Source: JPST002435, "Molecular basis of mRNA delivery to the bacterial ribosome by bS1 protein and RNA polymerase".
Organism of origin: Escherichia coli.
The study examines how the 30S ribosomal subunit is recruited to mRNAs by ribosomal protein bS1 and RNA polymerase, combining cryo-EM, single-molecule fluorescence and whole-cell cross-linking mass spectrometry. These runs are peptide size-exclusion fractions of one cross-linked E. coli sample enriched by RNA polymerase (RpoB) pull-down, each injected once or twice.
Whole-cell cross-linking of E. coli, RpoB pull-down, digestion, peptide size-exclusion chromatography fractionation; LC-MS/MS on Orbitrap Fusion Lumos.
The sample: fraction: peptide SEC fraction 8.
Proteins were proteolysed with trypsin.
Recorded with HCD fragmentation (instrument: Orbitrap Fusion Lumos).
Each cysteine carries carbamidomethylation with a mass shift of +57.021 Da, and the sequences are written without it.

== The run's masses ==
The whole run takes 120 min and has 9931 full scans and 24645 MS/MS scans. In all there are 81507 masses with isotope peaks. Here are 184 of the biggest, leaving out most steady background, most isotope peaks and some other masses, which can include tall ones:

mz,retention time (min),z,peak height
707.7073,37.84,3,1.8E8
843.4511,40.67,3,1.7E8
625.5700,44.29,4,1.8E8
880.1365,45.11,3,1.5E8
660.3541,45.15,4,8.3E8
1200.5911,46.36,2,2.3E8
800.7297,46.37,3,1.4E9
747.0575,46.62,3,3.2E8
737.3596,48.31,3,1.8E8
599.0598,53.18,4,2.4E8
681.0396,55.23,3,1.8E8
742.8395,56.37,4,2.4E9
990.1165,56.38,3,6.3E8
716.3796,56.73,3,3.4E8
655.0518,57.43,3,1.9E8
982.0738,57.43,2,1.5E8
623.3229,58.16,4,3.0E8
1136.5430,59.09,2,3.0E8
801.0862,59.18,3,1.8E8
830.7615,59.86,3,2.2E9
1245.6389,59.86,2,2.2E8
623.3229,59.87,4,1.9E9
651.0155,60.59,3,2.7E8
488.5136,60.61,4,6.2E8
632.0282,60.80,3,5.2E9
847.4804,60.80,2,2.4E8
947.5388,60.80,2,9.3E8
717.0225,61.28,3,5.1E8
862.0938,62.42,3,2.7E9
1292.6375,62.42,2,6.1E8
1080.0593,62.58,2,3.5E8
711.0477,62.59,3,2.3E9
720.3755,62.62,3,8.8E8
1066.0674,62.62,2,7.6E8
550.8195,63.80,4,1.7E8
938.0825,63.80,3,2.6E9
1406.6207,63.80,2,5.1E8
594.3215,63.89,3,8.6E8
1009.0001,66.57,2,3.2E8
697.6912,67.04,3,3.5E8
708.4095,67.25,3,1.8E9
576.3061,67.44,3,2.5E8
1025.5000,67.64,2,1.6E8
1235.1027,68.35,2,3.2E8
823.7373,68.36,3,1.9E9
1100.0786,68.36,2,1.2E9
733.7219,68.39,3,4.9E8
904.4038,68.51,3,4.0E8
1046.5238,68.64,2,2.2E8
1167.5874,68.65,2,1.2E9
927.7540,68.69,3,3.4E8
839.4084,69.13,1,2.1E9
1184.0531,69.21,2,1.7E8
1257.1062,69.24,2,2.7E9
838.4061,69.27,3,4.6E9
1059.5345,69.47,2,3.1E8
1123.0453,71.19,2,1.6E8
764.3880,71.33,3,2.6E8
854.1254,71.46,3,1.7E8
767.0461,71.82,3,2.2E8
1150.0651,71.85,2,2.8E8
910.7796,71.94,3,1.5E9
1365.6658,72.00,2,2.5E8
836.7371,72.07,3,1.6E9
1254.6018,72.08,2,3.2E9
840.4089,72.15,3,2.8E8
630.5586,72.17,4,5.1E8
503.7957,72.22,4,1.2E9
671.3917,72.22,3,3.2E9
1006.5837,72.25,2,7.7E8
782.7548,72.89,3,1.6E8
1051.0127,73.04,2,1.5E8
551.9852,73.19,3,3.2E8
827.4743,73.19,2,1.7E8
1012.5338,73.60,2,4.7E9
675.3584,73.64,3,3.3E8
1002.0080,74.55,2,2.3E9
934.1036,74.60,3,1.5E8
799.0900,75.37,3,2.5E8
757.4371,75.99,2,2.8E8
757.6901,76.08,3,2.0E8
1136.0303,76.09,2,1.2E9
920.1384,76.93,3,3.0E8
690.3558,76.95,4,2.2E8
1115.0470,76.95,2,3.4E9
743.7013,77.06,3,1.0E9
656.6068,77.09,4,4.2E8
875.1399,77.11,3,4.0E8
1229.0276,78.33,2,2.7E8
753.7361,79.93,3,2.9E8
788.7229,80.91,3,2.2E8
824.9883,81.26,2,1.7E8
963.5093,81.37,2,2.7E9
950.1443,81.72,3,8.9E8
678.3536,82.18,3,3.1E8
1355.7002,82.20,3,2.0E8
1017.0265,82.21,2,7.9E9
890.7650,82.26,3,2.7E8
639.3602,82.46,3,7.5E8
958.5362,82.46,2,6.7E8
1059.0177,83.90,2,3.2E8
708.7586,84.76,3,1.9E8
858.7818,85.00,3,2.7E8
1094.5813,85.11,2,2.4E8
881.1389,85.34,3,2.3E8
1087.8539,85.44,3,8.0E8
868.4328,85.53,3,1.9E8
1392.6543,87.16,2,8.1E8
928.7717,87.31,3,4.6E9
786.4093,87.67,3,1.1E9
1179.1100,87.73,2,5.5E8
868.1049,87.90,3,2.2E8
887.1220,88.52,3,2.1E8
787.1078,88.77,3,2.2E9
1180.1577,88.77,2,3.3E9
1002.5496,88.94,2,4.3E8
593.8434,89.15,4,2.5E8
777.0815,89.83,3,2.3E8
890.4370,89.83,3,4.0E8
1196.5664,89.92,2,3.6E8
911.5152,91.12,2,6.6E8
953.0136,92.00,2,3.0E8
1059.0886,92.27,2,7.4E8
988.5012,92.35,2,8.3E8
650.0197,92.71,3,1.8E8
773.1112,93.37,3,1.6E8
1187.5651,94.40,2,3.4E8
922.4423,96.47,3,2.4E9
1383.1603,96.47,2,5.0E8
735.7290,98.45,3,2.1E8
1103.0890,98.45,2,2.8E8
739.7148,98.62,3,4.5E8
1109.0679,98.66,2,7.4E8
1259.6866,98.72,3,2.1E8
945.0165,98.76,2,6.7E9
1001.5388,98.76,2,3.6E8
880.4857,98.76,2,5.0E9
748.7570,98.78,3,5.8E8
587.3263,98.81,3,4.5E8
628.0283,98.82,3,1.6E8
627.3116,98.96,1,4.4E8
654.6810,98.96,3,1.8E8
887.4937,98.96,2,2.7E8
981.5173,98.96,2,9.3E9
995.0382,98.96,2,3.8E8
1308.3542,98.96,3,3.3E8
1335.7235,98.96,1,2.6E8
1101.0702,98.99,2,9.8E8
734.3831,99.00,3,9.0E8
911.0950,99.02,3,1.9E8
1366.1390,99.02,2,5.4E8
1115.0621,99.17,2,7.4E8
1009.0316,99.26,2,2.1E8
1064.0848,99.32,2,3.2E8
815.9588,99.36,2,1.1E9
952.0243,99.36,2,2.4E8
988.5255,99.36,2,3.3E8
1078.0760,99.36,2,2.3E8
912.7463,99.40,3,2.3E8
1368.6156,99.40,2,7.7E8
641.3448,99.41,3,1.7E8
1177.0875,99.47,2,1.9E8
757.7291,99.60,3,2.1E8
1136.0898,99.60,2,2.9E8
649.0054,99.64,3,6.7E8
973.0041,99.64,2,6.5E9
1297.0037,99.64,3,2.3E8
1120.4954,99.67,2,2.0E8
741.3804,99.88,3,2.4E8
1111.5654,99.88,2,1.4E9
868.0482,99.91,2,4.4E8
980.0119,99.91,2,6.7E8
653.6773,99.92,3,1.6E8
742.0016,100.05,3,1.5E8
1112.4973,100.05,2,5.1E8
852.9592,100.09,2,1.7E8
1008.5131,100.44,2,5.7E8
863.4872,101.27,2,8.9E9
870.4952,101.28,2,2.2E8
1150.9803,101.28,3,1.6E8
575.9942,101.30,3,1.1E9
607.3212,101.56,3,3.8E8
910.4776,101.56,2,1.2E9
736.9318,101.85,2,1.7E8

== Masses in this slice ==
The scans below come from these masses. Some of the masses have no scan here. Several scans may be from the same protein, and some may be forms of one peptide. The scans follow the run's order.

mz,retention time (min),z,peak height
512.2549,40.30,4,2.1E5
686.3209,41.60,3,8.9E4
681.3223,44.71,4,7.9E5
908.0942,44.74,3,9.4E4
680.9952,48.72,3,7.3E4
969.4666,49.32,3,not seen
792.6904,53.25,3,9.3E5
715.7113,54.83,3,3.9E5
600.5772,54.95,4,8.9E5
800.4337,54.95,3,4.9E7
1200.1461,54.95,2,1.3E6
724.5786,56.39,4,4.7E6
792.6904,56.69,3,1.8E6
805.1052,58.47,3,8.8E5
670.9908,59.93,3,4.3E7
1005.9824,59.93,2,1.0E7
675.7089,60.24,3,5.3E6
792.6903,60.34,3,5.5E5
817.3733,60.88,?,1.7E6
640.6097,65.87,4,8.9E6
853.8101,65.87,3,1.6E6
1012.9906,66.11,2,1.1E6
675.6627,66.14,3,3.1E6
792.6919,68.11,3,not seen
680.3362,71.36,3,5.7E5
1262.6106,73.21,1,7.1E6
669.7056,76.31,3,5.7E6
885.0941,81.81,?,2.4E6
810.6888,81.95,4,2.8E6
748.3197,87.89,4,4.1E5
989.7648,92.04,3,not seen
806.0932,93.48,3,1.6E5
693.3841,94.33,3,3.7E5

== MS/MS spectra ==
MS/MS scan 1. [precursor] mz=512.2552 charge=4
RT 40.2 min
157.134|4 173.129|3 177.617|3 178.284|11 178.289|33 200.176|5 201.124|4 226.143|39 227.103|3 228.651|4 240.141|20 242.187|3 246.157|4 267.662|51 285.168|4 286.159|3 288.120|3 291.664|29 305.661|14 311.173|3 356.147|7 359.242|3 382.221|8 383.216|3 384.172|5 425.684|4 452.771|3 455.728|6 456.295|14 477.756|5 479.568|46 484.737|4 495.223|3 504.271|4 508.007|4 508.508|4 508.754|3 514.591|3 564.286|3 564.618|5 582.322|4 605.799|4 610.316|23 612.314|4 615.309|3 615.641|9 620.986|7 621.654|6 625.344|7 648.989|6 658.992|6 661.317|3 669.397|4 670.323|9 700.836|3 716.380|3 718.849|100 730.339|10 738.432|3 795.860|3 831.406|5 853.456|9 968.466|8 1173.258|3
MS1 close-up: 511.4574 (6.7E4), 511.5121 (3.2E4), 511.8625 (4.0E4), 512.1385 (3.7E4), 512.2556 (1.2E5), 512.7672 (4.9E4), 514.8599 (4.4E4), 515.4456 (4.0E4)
Top hit: AGRPPMPEELHDEMPALR
Certainty: near certain
Other contenders: -
Source protein: Flap endonuclease Xni (xni, Q8X6R9)
Fragment annotation:
227.103 → int(PE)
228.651 → y4++
240.141 → b5++
285.168 → b3+
305.661 → b6++
356.147 → int(PEE)
359.242 → y3+
382.221 → b4+
456.295 → y4+
479.568 → y12+++
484.737 → y8++
495.223 → int(ELHD)
582.322 → a6+
605.799 → y10++
610.316 → b6+
658.992 → y17+++
661.317 → y11-H2O++
670.323 → y11++
716.380 → y6+
718.849 → y12++
730.339 → b13++
795.860 → b14++
831.406 → y7+
968.466 → y8+

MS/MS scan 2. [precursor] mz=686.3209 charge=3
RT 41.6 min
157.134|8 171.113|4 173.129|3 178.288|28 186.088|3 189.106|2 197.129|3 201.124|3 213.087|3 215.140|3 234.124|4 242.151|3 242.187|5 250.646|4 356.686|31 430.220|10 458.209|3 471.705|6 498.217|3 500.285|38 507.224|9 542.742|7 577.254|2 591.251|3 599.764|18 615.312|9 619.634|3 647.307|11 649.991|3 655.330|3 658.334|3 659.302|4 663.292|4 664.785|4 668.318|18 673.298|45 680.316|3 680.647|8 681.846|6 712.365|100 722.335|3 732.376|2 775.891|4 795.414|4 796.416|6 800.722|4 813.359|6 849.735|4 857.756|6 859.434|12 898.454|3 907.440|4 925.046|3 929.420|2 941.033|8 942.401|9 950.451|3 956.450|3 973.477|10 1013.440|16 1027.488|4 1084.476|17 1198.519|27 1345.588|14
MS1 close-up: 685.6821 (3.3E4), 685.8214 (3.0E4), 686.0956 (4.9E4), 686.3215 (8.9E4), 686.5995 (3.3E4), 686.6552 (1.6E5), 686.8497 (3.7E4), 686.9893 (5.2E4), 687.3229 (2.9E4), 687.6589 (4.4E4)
Top hit: no reliable match

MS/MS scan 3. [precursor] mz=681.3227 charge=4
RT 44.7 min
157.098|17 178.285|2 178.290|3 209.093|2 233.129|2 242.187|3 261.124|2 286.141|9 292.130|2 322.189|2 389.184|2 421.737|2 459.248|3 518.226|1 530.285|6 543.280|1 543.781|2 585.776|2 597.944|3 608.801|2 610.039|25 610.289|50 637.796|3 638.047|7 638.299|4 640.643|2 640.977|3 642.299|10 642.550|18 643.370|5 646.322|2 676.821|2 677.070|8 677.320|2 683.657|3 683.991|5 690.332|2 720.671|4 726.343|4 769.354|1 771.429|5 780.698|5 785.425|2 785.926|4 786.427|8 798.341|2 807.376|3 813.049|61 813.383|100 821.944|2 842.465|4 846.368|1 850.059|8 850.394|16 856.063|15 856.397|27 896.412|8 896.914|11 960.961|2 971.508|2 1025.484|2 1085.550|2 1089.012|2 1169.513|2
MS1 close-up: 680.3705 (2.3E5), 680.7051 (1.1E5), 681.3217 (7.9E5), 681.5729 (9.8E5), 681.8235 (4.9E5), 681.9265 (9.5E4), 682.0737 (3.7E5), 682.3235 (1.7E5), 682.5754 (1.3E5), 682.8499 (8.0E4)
Top hit: GVEPYQEKPGEEYMNEAQLAHFR
Certainty: near certain
Other contenders: -
Source protein: RNA polymerase-binding transcription factor DksA (dksA, P0ABS3)
Fragment annotation:
157.098 → b2+
286.141 → b3+
322.189 → y2+
389.184 → int(PYQ)
421.737 → y7++
459.248 → y3+
518.226 → int(EPYQ)
530.285 → y4+
543.280 → y9++
543.781 → y9++ isotope
597.944 → y15+++
608.801 → y10++
610.039 → y20++++
610.289 → y20++++ isotope
640.643 → y16+++
640.977 → y16+++ isotope
642.299 → y21++++
642.550 → y21++++ isotope
643.370 → y5+
646.322 → int(PYQEK)
676.821 → prec-H2O++++
677.070 → prec-NH3++++
677.320 → prec-NH3++++ isotope
683.657 → y17+++
683.991 → y17+++ isotope
690.332 → y11++
726.343 → y18+++
771.429 → y6+
780.698 → y19+++
813.049 → y20+++
813.383 → y20+++ isotope
842.465 → y7+
850.059 → b22+++
850.394 → b22+++ isotope
856.063 → y21+++
856.397 → y21+++ isotope
896.412 → y15++
896.914 → y15++ isotope
971.508 → y8+
1085.550 → y9+
1089.012 → y18++

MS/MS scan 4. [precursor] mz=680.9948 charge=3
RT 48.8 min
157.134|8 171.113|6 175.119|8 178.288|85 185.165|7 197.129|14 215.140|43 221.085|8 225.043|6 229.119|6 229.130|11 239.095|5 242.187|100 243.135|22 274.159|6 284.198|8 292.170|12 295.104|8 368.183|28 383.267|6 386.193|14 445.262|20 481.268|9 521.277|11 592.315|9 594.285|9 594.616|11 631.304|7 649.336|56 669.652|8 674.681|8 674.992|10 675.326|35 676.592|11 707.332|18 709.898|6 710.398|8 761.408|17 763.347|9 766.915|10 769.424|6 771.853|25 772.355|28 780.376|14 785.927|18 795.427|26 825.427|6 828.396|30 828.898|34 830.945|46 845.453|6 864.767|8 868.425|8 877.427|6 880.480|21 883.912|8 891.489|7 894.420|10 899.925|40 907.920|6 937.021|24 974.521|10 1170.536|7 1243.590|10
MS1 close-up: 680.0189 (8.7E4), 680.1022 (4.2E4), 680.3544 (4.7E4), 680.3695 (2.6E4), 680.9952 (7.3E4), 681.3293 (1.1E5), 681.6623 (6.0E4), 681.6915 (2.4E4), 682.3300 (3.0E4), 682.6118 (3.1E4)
Top hit: EIE[+14.0157]LEDKFENMGAQM[+15.9949]VK
Certainty: very likely
Other contenders: -
Source protein: Chaperonin GroEL (groEL, P0A6F7)
Fragment annotation:
215.140 → a2+
243.135 → b2+
368.183 → b3-H2O+
386.193 → b3+
481.268 → b4-H2O+
521.277 → y4+
592.315 → y5+
631.304 → b10++
649.336 → y6+
674.992 → prec-H2O+++
707.332 → y12++
763.347 → y7-NH3+
771.853 → y13++
772.355 → y13++ isotope
780.376 → y7+
828.396 → y14++
828.898 → y14++ isotope
894.420 → y8+
899.925 → y15++
1170.536 → y10+
1243.590 → b10-H2O+

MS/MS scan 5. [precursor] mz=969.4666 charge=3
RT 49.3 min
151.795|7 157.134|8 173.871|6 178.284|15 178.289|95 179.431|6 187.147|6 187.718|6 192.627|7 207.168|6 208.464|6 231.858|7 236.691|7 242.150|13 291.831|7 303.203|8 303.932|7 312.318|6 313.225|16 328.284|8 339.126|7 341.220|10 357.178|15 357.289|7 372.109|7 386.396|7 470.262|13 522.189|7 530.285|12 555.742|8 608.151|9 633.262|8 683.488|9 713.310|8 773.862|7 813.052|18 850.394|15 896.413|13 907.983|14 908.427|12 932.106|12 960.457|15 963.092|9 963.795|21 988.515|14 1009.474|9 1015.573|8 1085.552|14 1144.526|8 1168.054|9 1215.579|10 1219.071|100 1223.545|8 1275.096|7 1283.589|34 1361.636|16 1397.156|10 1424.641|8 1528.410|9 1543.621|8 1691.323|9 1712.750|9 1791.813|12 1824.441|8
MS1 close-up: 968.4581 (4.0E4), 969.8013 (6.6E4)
Relative to scan 3, this peptide measures about 184.12 Da heavier. The peaks in common include that scan's y4+, y9+ and y15++. Shifted by that mass: scan 3's b2+ to 341.220 (b4+ here), b3+ to 470.262 (b5+ here).
Top hit: IAGVEPYQEKPGEEYMNEAQLAHFR
Certainty: very likely
Other contenders: -
Source protein: RNA polymerase-binding transcription factor DksA (dksA, P0ABS3)
Fragment annotation:
157.134 → a2+
242.150 → b3+
313.225 → a4+
341.220 → b4+
357.178 → int(AGVE)
470.262 → b5+
530.285 → y4+
896.413 → y15++
960.457 → y16++
963.795 → prec-NH3+++
1085.552 → y9+
1215.579 → b22-H2O++
1219.071 → y20++
1283.589 → y21++
1361.636 → y23++
1397.156 → y24++
1791.813 → y15+

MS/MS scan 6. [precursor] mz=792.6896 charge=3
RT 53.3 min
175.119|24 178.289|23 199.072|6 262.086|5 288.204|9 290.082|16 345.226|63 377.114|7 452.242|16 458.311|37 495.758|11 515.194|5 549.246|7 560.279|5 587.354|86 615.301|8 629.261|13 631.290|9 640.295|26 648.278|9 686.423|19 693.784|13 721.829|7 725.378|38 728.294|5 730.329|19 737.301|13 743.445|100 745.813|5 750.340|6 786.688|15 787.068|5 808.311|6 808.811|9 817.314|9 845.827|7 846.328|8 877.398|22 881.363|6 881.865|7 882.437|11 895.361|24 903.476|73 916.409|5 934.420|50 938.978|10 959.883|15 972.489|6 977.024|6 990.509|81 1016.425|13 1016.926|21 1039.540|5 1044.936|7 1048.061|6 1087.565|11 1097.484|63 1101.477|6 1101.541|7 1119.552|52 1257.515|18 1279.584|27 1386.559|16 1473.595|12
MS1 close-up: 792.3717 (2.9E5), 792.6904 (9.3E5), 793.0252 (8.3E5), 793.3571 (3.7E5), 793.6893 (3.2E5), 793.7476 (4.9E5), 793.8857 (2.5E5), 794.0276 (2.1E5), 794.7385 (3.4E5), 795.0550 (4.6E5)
Top hit: KVEDE[+14.0157]DFGYCESCGVEIGIR
Certainty: long shot
Other contenders: KVE[+14.0157]DEDFGYCESCGVEIGIR (long shot); KVED[+14.0157]EDFGYCESCGVEIGIR (long shot)
The site of the modification is ambiguous.
Source protein: RNA polymerase-binding transcription factor DksA (dksA, P0ABS3)
Fragment annotation, assuming the first:
175.119 → y1+
262.086 → int(CE-CO)
288.204 → y2+
290.082 → int(CE)
345.226 → y3+
377.114 → int(CES)
452.242 → y8++
458.311 → y4+
495.758 → y9++
549.246 → b9++
560.279 → y10++
587.354 → y5+
615.301 → b5+
629.261 → b10++
631.290 → y11-H2O++
640.295 → y11++
686.423 → y6+
693.784 → b11++
721.829 → y12++
728.294 → b12-H2O++
730.329 → b6+
737.301 → b12++
743.445 → y7+
750.340 → y13++
786.688 → prec-H2O+++
808.311 → b13-H2O++
808.811 → b13-H2O++ isotope
817.314 → b13++
845.827 → b14++
846.328 → b14++ isotope
877.398 → b7+
895.361 → b15++
903.476 → y8+
916.409 → b8-H2O+
934.420 → b8+
959.883 → b16++
972.489 → y9-H2O+
990.509 → y9+
1016.425 → b17++
1016.926 → b17++ isotope
1044.936 → b18++
1097.484 → b9+
1101.477 → b19++
1101.541 → y10-H2O+
1119.552 → y10+
1257.515 → b10+
1279.584 → y11+
1386.559 → b11+
1473.595 → b12+

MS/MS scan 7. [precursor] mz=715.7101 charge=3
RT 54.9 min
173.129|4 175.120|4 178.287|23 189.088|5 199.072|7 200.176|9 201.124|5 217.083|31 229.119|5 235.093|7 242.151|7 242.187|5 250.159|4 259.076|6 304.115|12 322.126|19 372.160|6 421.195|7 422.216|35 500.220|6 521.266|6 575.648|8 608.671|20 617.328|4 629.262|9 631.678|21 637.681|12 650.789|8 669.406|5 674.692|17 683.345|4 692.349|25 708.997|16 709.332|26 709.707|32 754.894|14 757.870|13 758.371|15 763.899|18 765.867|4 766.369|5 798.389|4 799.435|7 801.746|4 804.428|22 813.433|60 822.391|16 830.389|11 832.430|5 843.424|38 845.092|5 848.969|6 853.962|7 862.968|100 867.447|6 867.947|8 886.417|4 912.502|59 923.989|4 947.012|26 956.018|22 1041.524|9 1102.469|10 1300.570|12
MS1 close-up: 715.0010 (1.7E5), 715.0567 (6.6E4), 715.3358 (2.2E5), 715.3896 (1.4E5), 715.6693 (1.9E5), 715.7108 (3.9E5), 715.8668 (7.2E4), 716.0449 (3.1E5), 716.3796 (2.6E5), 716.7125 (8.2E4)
Top hit: LDKITSFSHPEIGTVVVSES
Certainty: very likely
Other contenders: -
Source protein: Protein rof (rof, P0AFW8)
Fragment annotation:
189.088 → int(TS)
201.124 → a2+
217.083 → y2-H2O+
229.119 → b2+
235.093 → y2+
242.187 → int(KI)
304.115 → y3-H2O+
322.126 → y3+
421.195 → y4+
709.707 → prec-H2O+++
754.894 → b14-H2O++
763.899 → b14++
804.428 → b15-H2O++
813.433 → b15++
853.962 → b16-H2O++
862.968 → b16++
912.502 → b17++
947.012 → b18-H2O++
956.018 → b18++

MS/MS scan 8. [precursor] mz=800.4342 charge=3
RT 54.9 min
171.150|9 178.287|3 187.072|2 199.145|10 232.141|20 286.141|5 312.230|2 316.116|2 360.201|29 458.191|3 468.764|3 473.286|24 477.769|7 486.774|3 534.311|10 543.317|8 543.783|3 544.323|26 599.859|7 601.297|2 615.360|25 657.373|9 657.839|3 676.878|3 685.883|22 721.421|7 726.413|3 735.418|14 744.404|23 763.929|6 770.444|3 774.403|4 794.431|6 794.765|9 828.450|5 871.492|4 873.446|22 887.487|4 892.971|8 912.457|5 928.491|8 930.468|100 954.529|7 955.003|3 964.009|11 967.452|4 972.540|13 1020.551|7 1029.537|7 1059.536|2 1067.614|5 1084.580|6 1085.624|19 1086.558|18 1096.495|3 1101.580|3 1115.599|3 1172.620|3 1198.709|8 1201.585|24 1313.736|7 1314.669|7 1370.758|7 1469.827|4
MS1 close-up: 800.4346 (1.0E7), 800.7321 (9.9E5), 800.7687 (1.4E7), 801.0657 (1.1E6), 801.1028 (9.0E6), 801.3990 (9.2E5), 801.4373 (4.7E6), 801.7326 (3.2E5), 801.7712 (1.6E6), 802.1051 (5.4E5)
Top hit: VVINKDTTTIIDGVGEEAAIQGR
Certainty: near certain
Other contenders: -
Source protein: Chaperonin GroEL (groEL, P0A6F7)
Fragment annotation:
171.150 → a2+
187.072 → int(GE)
199.145 → b2+
232.141 → y2+
286.141 → int(IDG)
312.230 → b3+
316.116 → int(GEE)
360.201 → y3+
473.286 → y4+
477.769 → b9-H2O++
486.774 → b9++
534.311 → b10-H2O++
543.317 → b10++
543.783 → y11++
544.323 → y5+
599.859 → b11++
601.297 → y12++
615.360 → y6+
657.373 → b12++
657.839 → y13++
676.878 → b13-H2O++
685.883 → b13++
726.413 → b14-H2O++
735.418 → b14++
744.404 → y7+
763.929 → b15++
770.444 → b7+
794.431 → prec-H2O+++
794.765 → prec-NH3+++
828.450 → b16++
871.492 → b8+
873.446 → y8+
892.971 → b17++
912.457 → y9-H2O+
928.491 → b18++
930.468 → y9+
954.529 → b9-H2O+
955.003 → b19-H2O++
964.009 → b19++
972.540 → b9+
1020.551 → b20++
1029.537 → y10+
1067.614 → b10-H2O+
1084.580 → b21++
1085.624 → b10+
1086.558 → y11+
1198.709 → b11+
1201.585 → y12+
1313.736 → b12+
1314.669 → y13+
1370.758 → b13+
1469.827 → b14+

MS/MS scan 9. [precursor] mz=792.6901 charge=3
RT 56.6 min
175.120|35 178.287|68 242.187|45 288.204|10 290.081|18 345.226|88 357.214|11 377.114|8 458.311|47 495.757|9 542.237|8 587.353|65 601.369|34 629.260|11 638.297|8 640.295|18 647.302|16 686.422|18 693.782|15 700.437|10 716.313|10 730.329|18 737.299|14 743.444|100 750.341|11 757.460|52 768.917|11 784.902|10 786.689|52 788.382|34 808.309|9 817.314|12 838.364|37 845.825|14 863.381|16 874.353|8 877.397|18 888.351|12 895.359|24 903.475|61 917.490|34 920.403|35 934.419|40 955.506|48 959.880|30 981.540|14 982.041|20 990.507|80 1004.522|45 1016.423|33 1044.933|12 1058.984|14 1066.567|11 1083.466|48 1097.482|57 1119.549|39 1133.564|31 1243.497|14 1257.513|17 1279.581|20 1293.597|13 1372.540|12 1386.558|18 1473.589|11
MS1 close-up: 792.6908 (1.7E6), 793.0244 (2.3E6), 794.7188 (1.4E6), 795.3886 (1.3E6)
Top hit: KVEDE[+14.0157]DFGYCESCGVEIGIR
Certainty: long shot
Other contenders: KVED[+14.0157]EDFGYCESCGVEIGIR (long shot); KVEDED[+14.0157]FGYCESCGVEIGIR (long shot); KVE[+14.0157]DEDFGYCESCGVEIGIR (long shot)
The site of the modification is ambiguous.
Source protein: RNA polymerase-binding transcription factor DksA (dksA, P0ABS3), if the peptide is right
Fragment annotation, assuming the first:
175.120 → y1+
288.204 → y2+
290.081 → int(CE)
345.226 → y3+
357.214 → b3+
377.114 → int(CES)
458.311 → y4+
495.757 → y9++
587.353 → y5+
629.260 → b10++
640.295 → y11++
686.422 → y6+
693.782 → b11++
730.329 → b6+
737.299 → b12++
743.444 → y7+
750.341 → y13++
786.689 → prec-H2O+++
808.309 → b13-H2O++
817.314 → b13++
845.825 → b14++
877.397 → b7+
895.359 → b15++
903.475 → y8+
934.419 → b8+
959.880 → b16++
990.507 → y9+
1016.423 → b17++
1044.933 → b18++
1097.482 → b9+
1119.549 → y10+
1257.513 → b10+
1279.581 → y11+
1386.558 → b11+
1473.589 → b12+

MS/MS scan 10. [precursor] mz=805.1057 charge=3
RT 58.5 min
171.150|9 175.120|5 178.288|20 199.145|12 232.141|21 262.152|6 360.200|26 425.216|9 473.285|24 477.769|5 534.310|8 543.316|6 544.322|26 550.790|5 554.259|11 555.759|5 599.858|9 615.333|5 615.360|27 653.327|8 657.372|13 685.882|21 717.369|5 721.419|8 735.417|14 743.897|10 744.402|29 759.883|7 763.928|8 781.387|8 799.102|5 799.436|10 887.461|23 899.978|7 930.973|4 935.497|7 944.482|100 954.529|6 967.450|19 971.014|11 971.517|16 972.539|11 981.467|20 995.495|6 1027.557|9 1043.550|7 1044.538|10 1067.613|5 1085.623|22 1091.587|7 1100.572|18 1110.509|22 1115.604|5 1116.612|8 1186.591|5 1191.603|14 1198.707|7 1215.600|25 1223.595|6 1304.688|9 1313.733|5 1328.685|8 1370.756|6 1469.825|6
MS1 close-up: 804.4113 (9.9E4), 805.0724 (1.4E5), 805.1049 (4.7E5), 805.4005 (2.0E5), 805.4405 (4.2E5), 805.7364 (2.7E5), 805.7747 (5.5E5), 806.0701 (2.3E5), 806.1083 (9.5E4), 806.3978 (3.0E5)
Against scan 8, the neutral mass is about 14.01 Da heavier. Recurring here: scan 8's b14++, b15++, y2+, y3+, y4+, y5+, y6+ and y7+. Shifted by that mass, divided by the ion's charge: scan 8's b17++ to 899.978, b18++ to 935.497, b19++ to 971.014, b20++ to 1027.557, b21++ to 1091.587.
Top hit: VVINKDTTTIIDGVGE[+14.0157]EAAIQGR
Certainty: very likely
Other contenders: -
Source protein: Chaperonin GroEL (groEL, P0A6F7)
Fragment annotation:
171.150 → a2+
175.120 → y1+
199.145 → b2+
232.141 → y2+
360.200 → y3+
473.285 → y4+
477.769 → b9-H2O++
534.310 → b10-H2O++
543.316 → b10++
544.322 → y5+
550.790 → y11++
599.858 → b11++
615.360 → y6+
657.372 → b12++
685.882 → b13++
735.417 → b14++
744.402 → y7+
763.928 → b15++
799.102 → prec-H2O+++
799.436 → prec-NH3+++
887.461 → y8+
899.978 → b17++
935.497 → b18++
944.482 → y9+
954.529 → b9-H2O+
971.014 → b19++
971.517 → b19++ isotope
972.539 → b9+
1027.557 → b20++
1043.550 → y10+
1067.613 → b10-H2O+
1085.623 → b10+
1091.587 → b21++
1100.572 → y11+
1198.707 → b11+
1215.600 → y12+
1313.733 → b12+
1328.685 → y13+
1370.756 → b13+
1469.825 → b14+

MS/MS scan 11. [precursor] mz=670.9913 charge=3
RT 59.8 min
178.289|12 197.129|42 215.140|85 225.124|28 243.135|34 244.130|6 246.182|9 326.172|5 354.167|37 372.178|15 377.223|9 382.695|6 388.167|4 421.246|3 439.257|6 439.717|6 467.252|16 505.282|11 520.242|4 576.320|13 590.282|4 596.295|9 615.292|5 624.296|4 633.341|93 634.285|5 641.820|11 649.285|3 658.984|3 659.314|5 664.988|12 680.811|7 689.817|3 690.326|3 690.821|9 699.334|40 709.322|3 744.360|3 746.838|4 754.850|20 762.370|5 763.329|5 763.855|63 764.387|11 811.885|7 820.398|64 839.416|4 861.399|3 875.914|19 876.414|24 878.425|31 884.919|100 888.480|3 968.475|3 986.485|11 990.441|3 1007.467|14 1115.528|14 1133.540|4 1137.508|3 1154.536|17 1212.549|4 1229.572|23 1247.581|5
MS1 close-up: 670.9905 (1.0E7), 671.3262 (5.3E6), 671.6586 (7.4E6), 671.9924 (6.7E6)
Top hit: EIELEDKFENMGAQMVK
Certainty: near certain
Other contenders: -
Source protein: Chaperonin GroEL (groEL, P0A6F7)
Fragment annotation:
215.140 → a2+
225.124 → b2-H2O+
243.135 → b2+
244.130 → int(DK)
246.182 → y2+
354.167 → b3-H2O+
372.178 → b3+
377.223 → y3+
382.695 → y7++
388.167 → int(MGAQ)
439.717 → y8++
467.252 → b4-H2O+
505.282 → y4+
520.242 → int(EDKF)
576.320 → y5+
590.282 → y15+++
596.295 → b5-H2O+
615.292 → b10-H2O++
624.296 → b10++
633.341 → y6+
641.820 → y11++
664.988 → prec-H2O+++
680.811 → b11-H2O++
689.817 → b11++
690.326 → y12-H2O++
690.821 → y12-NH3++
699.334 → y12++
709.322 → b12-H2O++
754.850 → y13-H2O++
763.855 → y13++
764.387 → y7+
811.885 → y14-NH3++
820.398 → y14++
839.416 → b7-H2O+
861.399 → y8-NH3+
875.914 → y15-H2O++
876.414 → y15-NH3++
878.425 → y8+
884.919 → y15++
986.485 → b8-H2O+
990.441 → y9-NH3+
1007.467 → y9+
1115.528 → b9-H2O+
1133.540 → b9+
1137.508 → y10-NH3+
1154.536 → y10+
1229.572 → b10-H2O+
1247.581 → b10+

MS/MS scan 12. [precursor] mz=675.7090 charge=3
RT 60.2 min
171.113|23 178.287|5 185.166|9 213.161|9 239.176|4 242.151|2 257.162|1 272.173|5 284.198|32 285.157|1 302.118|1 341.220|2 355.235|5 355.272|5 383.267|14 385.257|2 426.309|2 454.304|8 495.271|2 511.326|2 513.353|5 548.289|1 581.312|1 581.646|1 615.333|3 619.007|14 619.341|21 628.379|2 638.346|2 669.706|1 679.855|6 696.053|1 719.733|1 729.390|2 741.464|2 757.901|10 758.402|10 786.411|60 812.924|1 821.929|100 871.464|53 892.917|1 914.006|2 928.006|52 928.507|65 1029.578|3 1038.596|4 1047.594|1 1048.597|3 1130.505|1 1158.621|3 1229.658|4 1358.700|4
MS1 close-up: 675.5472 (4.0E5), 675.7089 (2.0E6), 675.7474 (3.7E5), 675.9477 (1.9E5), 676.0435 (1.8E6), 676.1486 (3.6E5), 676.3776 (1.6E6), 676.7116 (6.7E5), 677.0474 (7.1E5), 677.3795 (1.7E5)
Top hit: VAIAVDNALAYQ[+0.9840]EIHRLK
Certainty: long shot
Other contenders: VAIAVDN[+0.9840]ALAYQEIHRLK (long shot); VAIAVDNALAYQEIHR[+0.9840]LK (long shot)
The site of the modification is ambiguous.
Source protein: Formate hydrogenlyase transcriptional activator FhlA (fhlA, P19323), if the peptide is right
Fragment annotation, assuming the first:
171.113 → b2+
284.198 → b3+
355.235 → b4+
426.309 → a5+
454.304 → b5+
581.312 → y15+++
581.646 → y15+++ isotope
619.007 → y16+++
619.341 → y16+++ isotope
669.706 → prec-H2O+++
786.411 → y13++
871.464 → y15++
928.006 → y16++
928.507 → y16++ isotope
1158.621 → y9+

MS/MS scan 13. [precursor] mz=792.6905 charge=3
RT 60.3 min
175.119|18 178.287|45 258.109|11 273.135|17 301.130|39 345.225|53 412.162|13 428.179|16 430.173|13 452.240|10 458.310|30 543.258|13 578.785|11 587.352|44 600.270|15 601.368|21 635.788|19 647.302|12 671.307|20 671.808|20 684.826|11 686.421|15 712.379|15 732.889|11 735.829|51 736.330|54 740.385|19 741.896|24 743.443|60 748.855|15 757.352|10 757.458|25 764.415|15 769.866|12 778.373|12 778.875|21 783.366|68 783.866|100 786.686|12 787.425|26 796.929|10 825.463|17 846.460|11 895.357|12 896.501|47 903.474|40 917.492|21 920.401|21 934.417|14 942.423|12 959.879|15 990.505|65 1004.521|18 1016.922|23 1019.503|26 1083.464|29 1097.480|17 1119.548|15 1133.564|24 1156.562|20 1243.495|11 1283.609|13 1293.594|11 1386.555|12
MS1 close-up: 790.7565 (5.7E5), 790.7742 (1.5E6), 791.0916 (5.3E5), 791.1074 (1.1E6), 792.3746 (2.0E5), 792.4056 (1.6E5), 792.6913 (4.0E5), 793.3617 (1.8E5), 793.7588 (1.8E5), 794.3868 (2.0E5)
Top hit: KVEDEDFGYCE[+14.0157]SCGVEIGIR
Certainty: very likely
Other contenders: -
Source protein: RNA polymerase-binding transcription factor DksA (dksA, P0ABS3)
Fragment annotation:
175.119 → y1+
345.225 → y3+
452.240 → y8++
458.310 → y4+
587.352 → y5+
647.302 → y11++
686.421 → y6+
743.443 → y7+
786.686 → prec-H2O+++
895.357 → b15++
903.474 → y8+
920.401 → b8+
959.879 → b16++
990.505 → y9+
1083.464 → b9+
1133.564 → y10+
1243.495 → b10+
1293.594 → y11+
1386.555 → b11+

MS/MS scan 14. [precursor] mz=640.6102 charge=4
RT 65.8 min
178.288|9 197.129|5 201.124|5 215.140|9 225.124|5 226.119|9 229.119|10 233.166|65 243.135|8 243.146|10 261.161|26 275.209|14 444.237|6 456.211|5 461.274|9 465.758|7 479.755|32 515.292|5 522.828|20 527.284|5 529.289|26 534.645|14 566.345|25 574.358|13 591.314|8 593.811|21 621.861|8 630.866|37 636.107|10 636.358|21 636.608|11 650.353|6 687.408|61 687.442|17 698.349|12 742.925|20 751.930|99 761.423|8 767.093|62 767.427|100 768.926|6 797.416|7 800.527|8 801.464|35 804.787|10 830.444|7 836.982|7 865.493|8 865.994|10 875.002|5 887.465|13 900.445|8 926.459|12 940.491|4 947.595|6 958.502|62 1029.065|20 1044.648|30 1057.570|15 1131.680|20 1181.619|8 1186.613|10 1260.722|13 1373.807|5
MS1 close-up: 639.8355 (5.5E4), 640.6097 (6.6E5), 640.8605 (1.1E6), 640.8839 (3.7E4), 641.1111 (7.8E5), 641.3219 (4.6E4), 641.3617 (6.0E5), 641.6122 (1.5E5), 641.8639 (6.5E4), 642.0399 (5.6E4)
Top hit: FINKPETGAVELESPFILLADKK
Certainty: near certain
Other contenders: -
Source protein: Chaperonin GroEL (groEL, P0A6F7)
Fragment annotation:
201.124 → int(VE-CO)
215.140 → int(EL-CO)
225.124 → int(EL-H2O)
229.119 → int(VE)
233.166 → a2+
243.135 → int(EL)
243.146 → int(NK)
261.161 → b2+
275.209 → y2+
444.237 → b8++
456.211 → int(PETGA)
461.274 → y4+
479.755 → b9++
522.828 → y9++
529.289 → b10++
534.645 → y14+++
566.345 → y10++
574.358 → y5+
593.811 → b11++
621.861 → y11-H2O++
630.866 → y11++
636.107 → prec-H2O++++
636.358 → prec-NH3++++
636.608 → prec-NH3++++ isotope
650.353 → b12++
687.408 → y12++
687.442 → y6+
742.925 → y13-H2O++
751.930 → y13++
767.093 → y21+++
767.427 → y21+++ isotope
800.527 → y7+
801.464 → y14++
804.787 → y22+++
830.444 → b7+
836.982 → y15++
865.493 → y16++
865.994 → y16++ isotope
887.465 → b8+
940.491 → b9-H2O+
947.595 → y8+
958.502 → b9+
1029.065 → y19++
1044.648 → y9+
1057.570 → b10+
1131.680 → y10+
1186.613 → b11+
1260.722 → y11+
1373.807 → y12+

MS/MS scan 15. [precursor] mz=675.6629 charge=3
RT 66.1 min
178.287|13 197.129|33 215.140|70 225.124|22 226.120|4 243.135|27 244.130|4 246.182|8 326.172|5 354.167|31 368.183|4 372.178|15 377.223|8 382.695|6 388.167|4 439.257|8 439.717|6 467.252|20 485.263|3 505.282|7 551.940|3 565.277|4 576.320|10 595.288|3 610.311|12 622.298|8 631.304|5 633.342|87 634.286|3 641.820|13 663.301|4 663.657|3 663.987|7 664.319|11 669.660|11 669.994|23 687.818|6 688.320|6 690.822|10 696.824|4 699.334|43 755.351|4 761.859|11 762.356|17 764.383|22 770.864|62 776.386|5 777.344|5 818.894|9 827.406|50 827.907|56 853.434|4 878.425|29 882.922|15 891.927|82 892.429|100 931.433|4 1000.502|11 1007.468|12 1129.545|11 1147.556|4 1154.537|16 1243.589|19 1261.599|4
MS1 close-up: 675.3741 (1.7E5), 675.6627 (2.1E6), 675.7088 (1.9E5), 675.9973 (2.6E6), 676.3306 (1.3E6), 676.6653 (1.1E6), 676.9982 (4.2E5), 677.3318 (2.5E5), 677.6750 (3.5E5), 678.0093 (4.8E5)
Against scan 11, the neutral mass is about 14.01 Da heavier. Shared peaks include that scan's y7+, y7++, y8+, y8++, y9+, y10+, y11++ and y12++. Moved by the same mass, divided by the ion's charge: scan 11's b9+ to 1147.556, b10+ to 1261.599, b10++ to 631.304, b11++ to 696.824, y13++ to 770.864.
Top hit: EIELE[+14.0157]DKFENMGAQMVK
Certainty: very likely
Other contenders: -
Source protein: Chaperonin GroEL (groEL, P0A6F7)
Fragment annotation:
215.140 → a2+
225.124 → b2-H2O+
243.135 → b2+
244.130 → int(DK)
246.182 → y2+
354.167 → b3-H2O+
372.178 → b3+
377.223 → y3+
382.695 → y7++
388.167 → int(MGAQ)
439.717 → y8++
467.252 → b4-H2O+
485.263 → b4+
505.282 → y4+
551.940 → y14+++
565.277 → b9-H2O++
576.320 → y5+
610.311 → b5-H2O+
622.298 → b10-H2O++
631.304 → b10++
633.342 → y6+
641.820 → y11++
669.660 → prec-H2O+++
669.994 → prec-NH3+++
687.818 → b11-H2O++
688.320 → b11-H2O++ isotope
690.822 → y12-NH3++
696.824 → b11++
699.334 → y12++
761.859 → y13-H2O++
762.356 → y13-NH3++
764.383 → y7+
770.864 → y13++
818.894 → y14-NH3++
827.406 → y14++
827.907 → y14++ isotope
853.434 → b7-H2O+
878.425 → y8+
882.922 → y15-H2O++
891.927 → y15++
892.429 → y15++ isotope
931.433 → b16-NH3++
1000.502 → b8-H2O+
1007.468 → y9+
1129.545 → b9-H2O+
1147.556 → b9+
1154.537 → y10+
1243.589 → b10-H2O+
1261.599 → b10+

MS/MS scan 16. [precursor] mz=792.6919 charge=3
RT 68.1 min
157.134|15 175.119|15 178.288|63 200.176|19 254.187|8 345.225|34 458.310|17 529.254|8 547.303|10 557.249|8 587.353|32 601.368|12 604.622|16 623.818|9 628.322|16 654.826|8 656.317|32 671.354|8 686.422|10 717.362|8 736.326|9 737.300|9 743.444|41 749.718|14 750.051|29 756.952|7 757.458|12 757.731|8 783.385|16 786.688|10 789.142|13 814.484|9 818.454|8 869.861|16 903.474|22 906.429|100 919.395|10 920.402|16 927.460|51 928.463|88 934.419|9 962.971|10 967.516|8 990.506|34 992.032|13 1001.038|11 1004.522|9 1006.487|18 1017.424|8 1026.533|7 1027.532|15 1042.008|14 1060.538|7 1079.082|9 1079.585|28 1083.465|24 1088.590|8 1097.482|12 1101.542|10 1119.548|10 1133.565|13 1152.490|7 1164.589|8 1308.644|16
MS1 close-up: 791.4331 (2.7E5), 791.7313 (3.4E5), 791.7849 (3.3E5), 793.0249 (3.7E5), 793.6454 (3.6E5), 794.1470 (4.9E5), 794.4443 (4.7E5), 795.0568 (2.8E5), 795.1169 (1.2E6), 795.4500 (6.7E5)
Top hit: KVE[+14.0157]DEDFGYCESCGVEIGIR
Certainty: long shot
Other contenders: KVEDE[+14.0157]DFGYCESCGVEIGIR (long shot); KVED[+14.0157]EDFGYCESCGVEIGIR (long shot); KVEDED[+14.0157]FGYCESCGVEIGIR (long shot)
The site of the modification is ambiguous.
Source protein: RNA polymerase-binding transcription factor DksA (dksA, P0ABS3), if the peptide is right
Fragment annotation, assuming the first:
175.119 → y1+
200.176 → a2+
345.225 → y3+
458.310 → y4+
587.353 → y5+
686.422 → y6+
737.300 → b12++
743.444 → y7+
786.688 → prec-H2O+++
903.474 → y8+
906.429 → a8+
934.419 → b8+
990.506 → y9+
1097.482 → b9+
1101.542 → y10-H2O+
1119.548 → y10+

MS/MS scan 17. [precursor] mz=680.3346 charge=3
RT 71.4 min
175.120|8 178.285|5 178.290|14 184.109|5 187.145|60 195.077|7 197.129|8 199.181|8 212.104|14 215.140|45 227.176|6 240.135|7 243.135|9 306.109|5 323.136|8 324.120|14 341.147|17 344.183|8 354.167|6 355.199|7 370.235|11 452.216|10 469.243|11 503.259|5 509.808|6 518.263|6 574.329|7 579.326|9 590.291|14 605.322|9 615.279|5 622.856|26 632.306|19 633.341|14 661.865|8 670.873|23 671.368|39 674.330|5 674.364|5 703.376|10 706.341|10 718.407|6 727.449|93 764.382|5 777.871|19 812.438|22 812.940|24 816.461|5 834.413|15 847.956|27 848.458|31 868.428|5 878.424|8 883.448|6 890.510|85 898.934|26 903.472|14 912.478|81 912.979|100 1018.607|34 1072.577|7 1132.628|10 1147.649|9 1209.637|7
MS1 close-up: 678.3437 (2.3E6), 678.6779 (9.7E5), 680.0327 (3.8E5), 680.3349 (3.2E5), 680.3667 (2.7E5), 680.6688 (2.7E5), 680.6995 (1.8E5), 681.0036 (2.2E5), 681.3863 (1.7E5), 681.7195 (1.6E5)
Top hit: EIELE[+14.0157]DKFE[+14.0157]NMGAQMVK
Certainty: long shot
Other contenders: EIELE[+14.0157]D[+14.0157]KFENMGAQMVK (long shot)
The site of the modification is ambiguous.
Source protein: Chaperonin GroEL (groEL, P0A6F7), if the peptide is right
Fragment annotation, assuming the first:
215.140 → a2+
243.135 → b2+
344.183 → a3+
354.167 → b3-H2O+
633.341 → y6+
674.330 → prec-H2O+++
706.341 → y12++
764.382 → y7+
777.871 → y13++
834.413 → y14++
878.424 → y8+
898.934 → y15++

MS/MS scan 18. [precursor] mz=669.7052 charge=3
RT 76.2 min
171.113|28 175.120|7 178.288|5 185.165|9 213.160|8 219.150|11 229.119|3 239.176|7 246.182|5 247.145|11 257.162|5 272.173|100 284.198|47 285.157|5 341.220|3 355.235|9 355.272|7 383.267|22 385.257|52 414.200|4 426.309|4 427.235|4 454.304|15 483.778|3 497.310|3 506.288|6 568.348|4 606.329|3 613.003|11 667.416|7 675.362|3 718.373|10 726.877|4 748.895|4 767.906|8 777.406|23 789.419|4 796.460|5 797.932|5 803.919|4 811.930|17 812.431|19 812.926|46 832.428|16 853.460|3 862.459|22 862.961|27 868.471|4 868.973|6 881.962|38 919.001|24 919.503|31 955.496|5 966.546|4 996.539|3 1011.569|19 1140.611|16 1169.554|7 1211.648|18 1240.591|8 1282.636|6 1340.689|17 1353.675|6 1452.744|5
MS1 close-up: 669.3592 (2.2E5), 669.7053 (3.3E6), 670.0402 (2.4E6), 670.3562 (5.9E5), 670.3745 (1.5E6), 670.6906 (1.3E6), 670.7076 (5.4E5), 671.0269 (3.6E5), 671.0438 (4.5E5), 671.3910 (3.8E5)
Top hit: VAIAVDNALAYQ[-17.0265]EIHRLK
Certainty: long shot
Other contenders: VAIAVDNLAAYQ[-17.0265]EIHRLK (long shot); VAIAVDN[-17.0265]ALAYQEIHRLK (long shot)
Source protein: Formate hydrogenlyase transcriptional activator FhlA (fhlA, P19323), if the peptide is right
Fragment annotation, assuming the first:
171.113 → b2+
284.198 → b3+
355.235 → b4+
414.200 → int(DNAL)
426.309 → a5+
454.304 → b5+
613.003 → y16+++
777.406 → y13++
853.460 → y15-H2O++
862.459 → y15++
862.961 → y15++ isotope
919.001 → y16++
919.503 → y16++ isotope
1140.611 → y9+

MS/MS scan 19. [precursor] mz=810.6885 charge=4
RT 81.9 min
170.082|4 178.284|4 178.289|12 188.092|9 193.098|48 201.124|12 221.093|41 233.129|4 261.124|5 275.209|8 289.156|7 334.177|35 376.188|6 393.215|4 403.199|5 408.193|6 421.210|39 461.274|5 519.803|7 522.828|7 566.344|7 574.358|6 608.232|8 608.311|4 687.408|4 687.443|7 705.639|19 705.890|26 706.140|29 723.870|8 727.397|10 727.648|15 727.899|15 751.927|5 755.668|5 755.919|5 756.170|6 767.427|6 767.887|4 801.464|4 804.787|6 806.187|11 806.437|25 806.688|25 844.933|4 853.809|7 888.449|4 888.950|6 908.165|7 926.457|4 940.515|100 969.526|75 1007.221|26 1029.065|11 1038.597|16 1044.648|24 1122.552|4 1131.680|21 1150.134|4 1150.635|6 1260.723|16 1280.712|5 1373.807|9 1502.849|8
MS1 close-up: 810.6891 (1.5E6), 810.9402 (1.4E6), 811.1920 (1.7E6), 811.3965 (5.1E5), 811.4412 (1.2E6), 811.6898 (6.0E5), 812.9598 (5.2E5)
Relative to scan 14, this peptide measures about 680.31 Da heavier. Recurring here: that scan's y10++, y11+, y12+, y12++, y13++, y14++, y19++ and y22+++.
Top hit: GYLSPYFINKPETGAVELESPFILLADKK
Certainty: near certain
Other contenders: -
Source protein: Chaperonin GroEL (groEL, P0A6F7)
Fragment annotation:
193.098 → a2+
201.124 → int(LS)
221.093 → b2+
233.129 → int(PY-CO)
261.124 → int(PY)
275.209 → y2+
334.177 → b3+
393.215 → a4+
403.199 → b4-H2O+
408.193 → int(PYF)
421.210 → b4+
461.274 → y4+
522.828 → y9++
566.344 → y10++
574.358 → y5+
687.408 → y12++
687.443 → y6+
727.397 → y26++++
727.648 → y26++++ isotope
727.899 → y26++++ 2nd isotope
751.927 → y13++
755.668 → y27++++
755.919 → y27++++ isotope
756.170 → y27++++ 2nd isotope
801.464 → y14++
804.787 → y22+++
806.187 → prec-H2O++++
806.437 → prec-NH3++++
806.688 → prec-NH3++++ isotope
853.809 → y23+++
908.165 → y24+++
940.515 → y25+++
969.526 → y26+++
1007.221 → y27+++
1029.065 → y19++
1044.648 → y9+
1131.680 → y10+
1150.134 → y21++
1150.635 → y21++ isotope
1260.723 → y11+
1373.807 → y12+
1502.849 → y13+

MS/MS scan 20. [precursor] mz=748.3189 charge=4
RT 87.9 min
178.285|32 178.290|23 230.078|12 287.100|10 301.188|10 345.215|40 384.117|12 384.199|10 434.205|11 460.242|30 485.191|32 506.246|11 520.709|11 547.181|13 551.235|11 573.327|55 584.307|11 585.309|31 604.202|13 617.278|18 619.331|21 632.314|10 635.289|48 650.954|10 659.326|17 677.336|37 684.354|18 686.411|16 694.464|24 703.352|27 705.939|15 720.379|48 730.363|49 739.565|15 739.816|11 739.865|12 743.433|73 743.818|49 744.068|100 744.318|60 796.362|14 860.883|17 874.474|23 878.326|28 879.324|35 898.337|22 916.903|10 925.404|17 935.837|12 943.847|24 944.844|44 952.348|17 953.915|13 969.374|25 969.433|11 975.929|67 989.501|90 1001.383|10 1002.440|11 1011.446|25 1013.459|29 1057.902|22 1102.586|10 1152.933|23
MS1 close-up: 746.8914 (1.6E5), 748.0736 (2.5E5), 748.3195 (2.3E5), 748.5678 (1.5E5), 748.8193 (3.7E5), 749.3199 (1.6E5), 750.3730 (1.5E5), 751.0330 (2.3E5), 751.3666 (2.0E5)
Top hit: GGDGNYGYNAATEEYGNMIDMGILDPTK plus an aluminium ion in place of three protons (+23.958 Da), site not determined
Certainty: very likely
Other contenders: -
Source protein: Chaperonin GroEL (groEL, P0A6F7)
Fragment annotation:
230.078 → b3+
287.100 → b4+
345.215 → y3+
384.117 → b5-NH3+
460.242 → y4+
547.181 → b6-NH3+
573.327 → y5+
604.202 → b7-NH3+
686.411 → y6+
743.433 → y7+
743.818 → prec-H2O++++
744.068 → prec-NH3++++
744.318 → prec-NH3++++ isotope
860.883 → y15++
874.474 → y8+
898.337 → b9+
925.404 → y16++
952.348 → b10-NH3+
969.374 → b10+
975.929 → y17++
989.501 → y9+
1002.440 → y18-H2O++
1011.446 → y18++
1102.586 → y10+

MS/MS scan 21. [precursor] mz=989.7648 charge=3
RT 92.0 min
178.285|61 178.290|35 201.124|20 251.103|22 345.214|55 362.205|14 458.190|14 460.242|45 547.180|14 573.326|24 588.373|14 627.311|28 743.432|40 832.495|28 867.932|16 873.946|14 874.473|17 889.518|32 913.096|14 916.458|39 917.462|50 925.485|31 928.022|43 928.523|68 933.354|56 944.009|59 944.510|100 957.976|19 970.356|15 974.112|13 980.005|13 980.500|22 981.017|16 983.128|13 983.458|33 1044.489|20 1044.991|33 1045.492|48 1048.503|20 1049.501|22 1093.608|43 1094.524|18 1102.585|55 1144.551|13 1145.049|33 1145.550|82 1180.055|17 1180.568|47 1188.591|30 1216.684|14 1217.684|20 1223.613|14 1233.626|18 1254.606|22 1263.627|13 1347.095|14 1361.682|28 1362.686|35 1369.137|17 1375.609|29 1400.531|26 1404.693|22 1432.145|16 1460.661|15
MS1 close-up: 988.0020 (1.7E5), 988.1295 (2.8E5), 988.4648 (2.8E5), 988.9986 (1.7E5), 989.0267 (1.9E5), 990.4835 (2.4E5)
Top hit: GGDGNYGYN[+0.9840]AATEEYGNMIDMGILDPTK
Certainty: toss-up
Other contenders: GGDGN[+0.9840]YGYNAATEEYGNMIDMGILDPTK (toss-up)
The site of the modification is ambiguous.
Source protein: Chaperonin GroEL (groEL, P0A6F7)
Fragment annotation, assuming the first:
345.214 → y3+
460.242 → y4+
547.180 → b6-NH3+
573.326 → y5+
743.432 → y7+
874.473 → y8+
970.356 → b10+
1102.585 → y10+
1233.626 → y11+
1400.531 → b14+
1404.693 → y13+

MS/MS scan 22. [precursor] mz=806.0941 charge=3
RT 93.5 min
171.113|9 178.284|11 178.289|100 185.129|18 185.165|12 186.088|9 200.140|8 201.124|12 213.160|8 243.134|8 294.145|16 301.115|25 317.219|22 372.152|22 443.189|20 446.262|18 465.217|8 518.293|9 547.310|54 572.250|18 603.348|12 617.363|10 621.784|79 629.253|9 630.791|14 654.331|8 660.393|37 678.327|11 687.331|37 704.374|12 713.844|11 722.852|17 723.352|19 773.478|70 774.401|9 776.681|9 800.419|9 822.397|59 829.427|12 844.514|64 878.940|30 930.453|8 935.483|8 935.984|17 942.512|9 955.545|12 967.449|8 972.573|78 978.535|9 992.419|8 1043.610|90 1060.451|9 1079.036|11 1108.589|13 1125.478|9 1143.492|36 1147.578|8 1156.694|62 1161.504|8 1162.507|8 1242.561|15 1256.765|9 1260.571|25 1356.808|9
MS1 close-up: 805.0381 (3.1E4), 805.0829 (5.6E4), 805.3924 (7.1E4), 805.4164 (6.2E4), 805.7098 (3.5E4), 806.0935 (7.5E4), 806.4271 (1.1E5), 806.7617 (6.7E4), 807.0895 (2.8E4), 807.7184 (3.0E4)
Top hit: no peptide assigned

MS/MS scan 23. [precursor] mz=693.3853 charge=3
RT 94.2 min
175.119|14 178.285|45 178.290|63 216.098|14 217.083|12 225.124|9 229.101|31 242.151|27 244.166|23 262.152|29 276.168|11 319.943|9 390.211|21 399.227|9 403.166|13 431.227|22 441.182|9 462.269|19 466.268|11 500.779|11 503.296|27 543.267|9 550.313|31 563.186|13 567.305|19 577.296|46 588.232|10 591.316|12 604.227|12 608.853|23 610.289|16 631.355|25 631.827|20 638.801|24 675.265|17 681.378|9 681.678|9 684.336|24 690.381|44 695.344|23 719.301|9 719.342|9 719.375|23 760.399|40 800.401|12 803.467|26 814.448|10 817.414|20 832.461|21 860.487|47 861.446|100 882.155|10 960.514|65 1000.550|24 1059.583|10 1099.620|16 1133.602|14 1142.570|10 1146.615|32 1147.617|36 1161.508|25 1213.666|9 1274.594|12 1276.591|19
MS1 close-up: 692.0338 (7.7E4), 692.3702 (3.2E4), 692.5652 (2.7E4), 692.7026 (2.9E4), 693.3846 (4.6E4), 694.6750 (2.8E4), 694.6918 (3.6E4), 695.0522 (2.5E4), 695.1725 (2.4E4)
Top hit: LQTFTQIVSVVTEQIQSR selected as M+1
Certainty: near certain
Other contenders: -
Source protein: Formate hydrogenlyase transcriptional activator FhlA (fhlA, P19323)
Fragment annotation:
175.119 → y1+
225.124 → b2-NH3+
242.151 → b2+
262.152 → y2+
390.211 → y3+
431.227 → y7++
503.296 → y4+
591.316 → b5+
631.355 → y5+
719.375 → b6+
760.399 → y6+
814.448 → b7-H2O+
832.461 → b7+
861.446 → y7+
960.514 → y8+
1000.550 → b9-H2O+
1059.583 → y9+
1099.620 → b10-H2O+
1146.615 → y10+
1147.617 → y10+ isotope

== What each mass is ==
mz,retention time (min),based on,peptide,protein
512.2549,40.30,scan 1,AGRPPMPEELHDEMPALR,xni
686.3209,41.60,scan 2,unlabelled,-
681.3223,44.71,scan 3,GVEPYQEKPGEEYMNEAQLAHFR,dksA
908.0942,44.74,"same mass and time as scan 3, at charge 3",GVEPYQEKPGEEYMNEAQLAHFR,dksA
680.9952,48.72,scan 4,EIE[+14.0157]LEDKFENMGAQM[+15.9949]VK,groEL
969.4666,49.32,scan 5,IAGVEPYQEKPGEEYMNEAQLAHFR,dksA
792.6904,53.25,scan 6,KVEDE[+14.0157]DFGYCESCGVEIGIR (site uncertain),dksA
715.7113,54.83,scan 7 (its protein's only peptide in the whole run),LDKITSFSHPEIGTVVVSES,rof (rests on one peptide)
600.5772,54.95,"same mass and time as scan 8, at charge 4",VVINKDTTTIIDGVGEEAAIQGR,groEL
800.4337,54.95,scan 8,VVINKDTTTIIDGVGEEAAIQGR,groEL
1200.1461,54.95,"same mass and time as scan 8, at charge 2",VVINKDTTTIIDGVGEEAAIQGR,groEL
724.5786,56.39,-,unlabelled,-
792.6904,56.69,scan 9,KVEDE[+14.0157]DFGYCESCGVEIGIR (only a guess),"dksA, if the peptide is right"
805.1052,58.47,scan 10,VVINKDTTTIIDGVGE[+14.0157]EAAIQGR,groEL
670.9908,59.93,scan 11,EIELEDKFENMGAQMVK,groEL
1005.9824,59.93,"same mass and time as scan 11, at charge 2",EIELEDKFENMGAQMVK,groEL
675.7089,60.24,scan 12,VAIAVDNALAYQ[+0.9840]EIHRLK (only a guess),"fhlA, if the peptide is right"
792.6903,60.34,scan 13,KVEDEDFGYCE[+14.0157]SCGVEIGIR,dksA
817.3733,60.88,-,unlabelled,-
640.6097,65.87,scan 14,FINKPETGAVELESPFILLADKK,groEL
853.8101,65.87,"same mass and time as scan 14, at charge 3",FINKPETGAVELESPFILLADKK,groEL
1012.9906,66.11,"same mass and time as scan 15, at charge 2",EIELE[+14.0157]DKFENMGAQMVK,groEL
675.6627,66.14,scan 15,EIELE[+14.0157]DKFENMGAQMVK,groEL
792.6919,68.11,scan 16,KVE[+14.0157]DEDFGYCESCGVEIGIR (only a guess),"dksA, if the peptide is right"
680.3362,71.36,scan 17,EIELE[+14.0157]DKFE[+14.0157]NMGAQMVK (only a guess),"groEL, if the peptide is right"
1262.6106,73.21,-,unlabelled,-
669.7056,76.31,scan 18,VAIAVDNALAYQ[-17.0265]EIHRLK (only a guess),"fhlA, if the peptide is right"
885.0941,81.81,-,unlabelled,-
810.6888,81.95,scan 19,GYLSPYFINKPETGAVELESPFILLADKK,groEL
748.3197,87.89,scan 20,GGDGNYGYNAATEEYGNMIDMGILDPTK with an aluminium ion in place of three protons (+23.958 Da); the site is not settled,groEL
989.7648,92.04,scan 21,GGDGNYGYN[+0.9840]AATEEYGNMIDMGILDPTK (site uncertain),groEL
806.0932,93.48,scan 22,unlabelled,-
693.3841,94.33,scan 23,LQTFTQIVSVVTEQIQSR selected as M+1,fhlA

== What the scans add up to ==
- Scans 3, 5, 6 and 13: 3 peptides of RNA polymerase-binding transcription factor DksA (dksA, P0ABS3). These scans cover residues 17-41 and 105-124 of its 151 residues. Scans 9 and 16 may belong here too.
- Scans 4, 8, 10, 11, 14, 15, 19, 20 and 21: 5 peptides of Chaperonin GroEL (groEL, P0A6F7). These scans cover residues 59-75, 198-226, 323-345 and 471-498 of its 548 residues. Scan 17 may belong here too.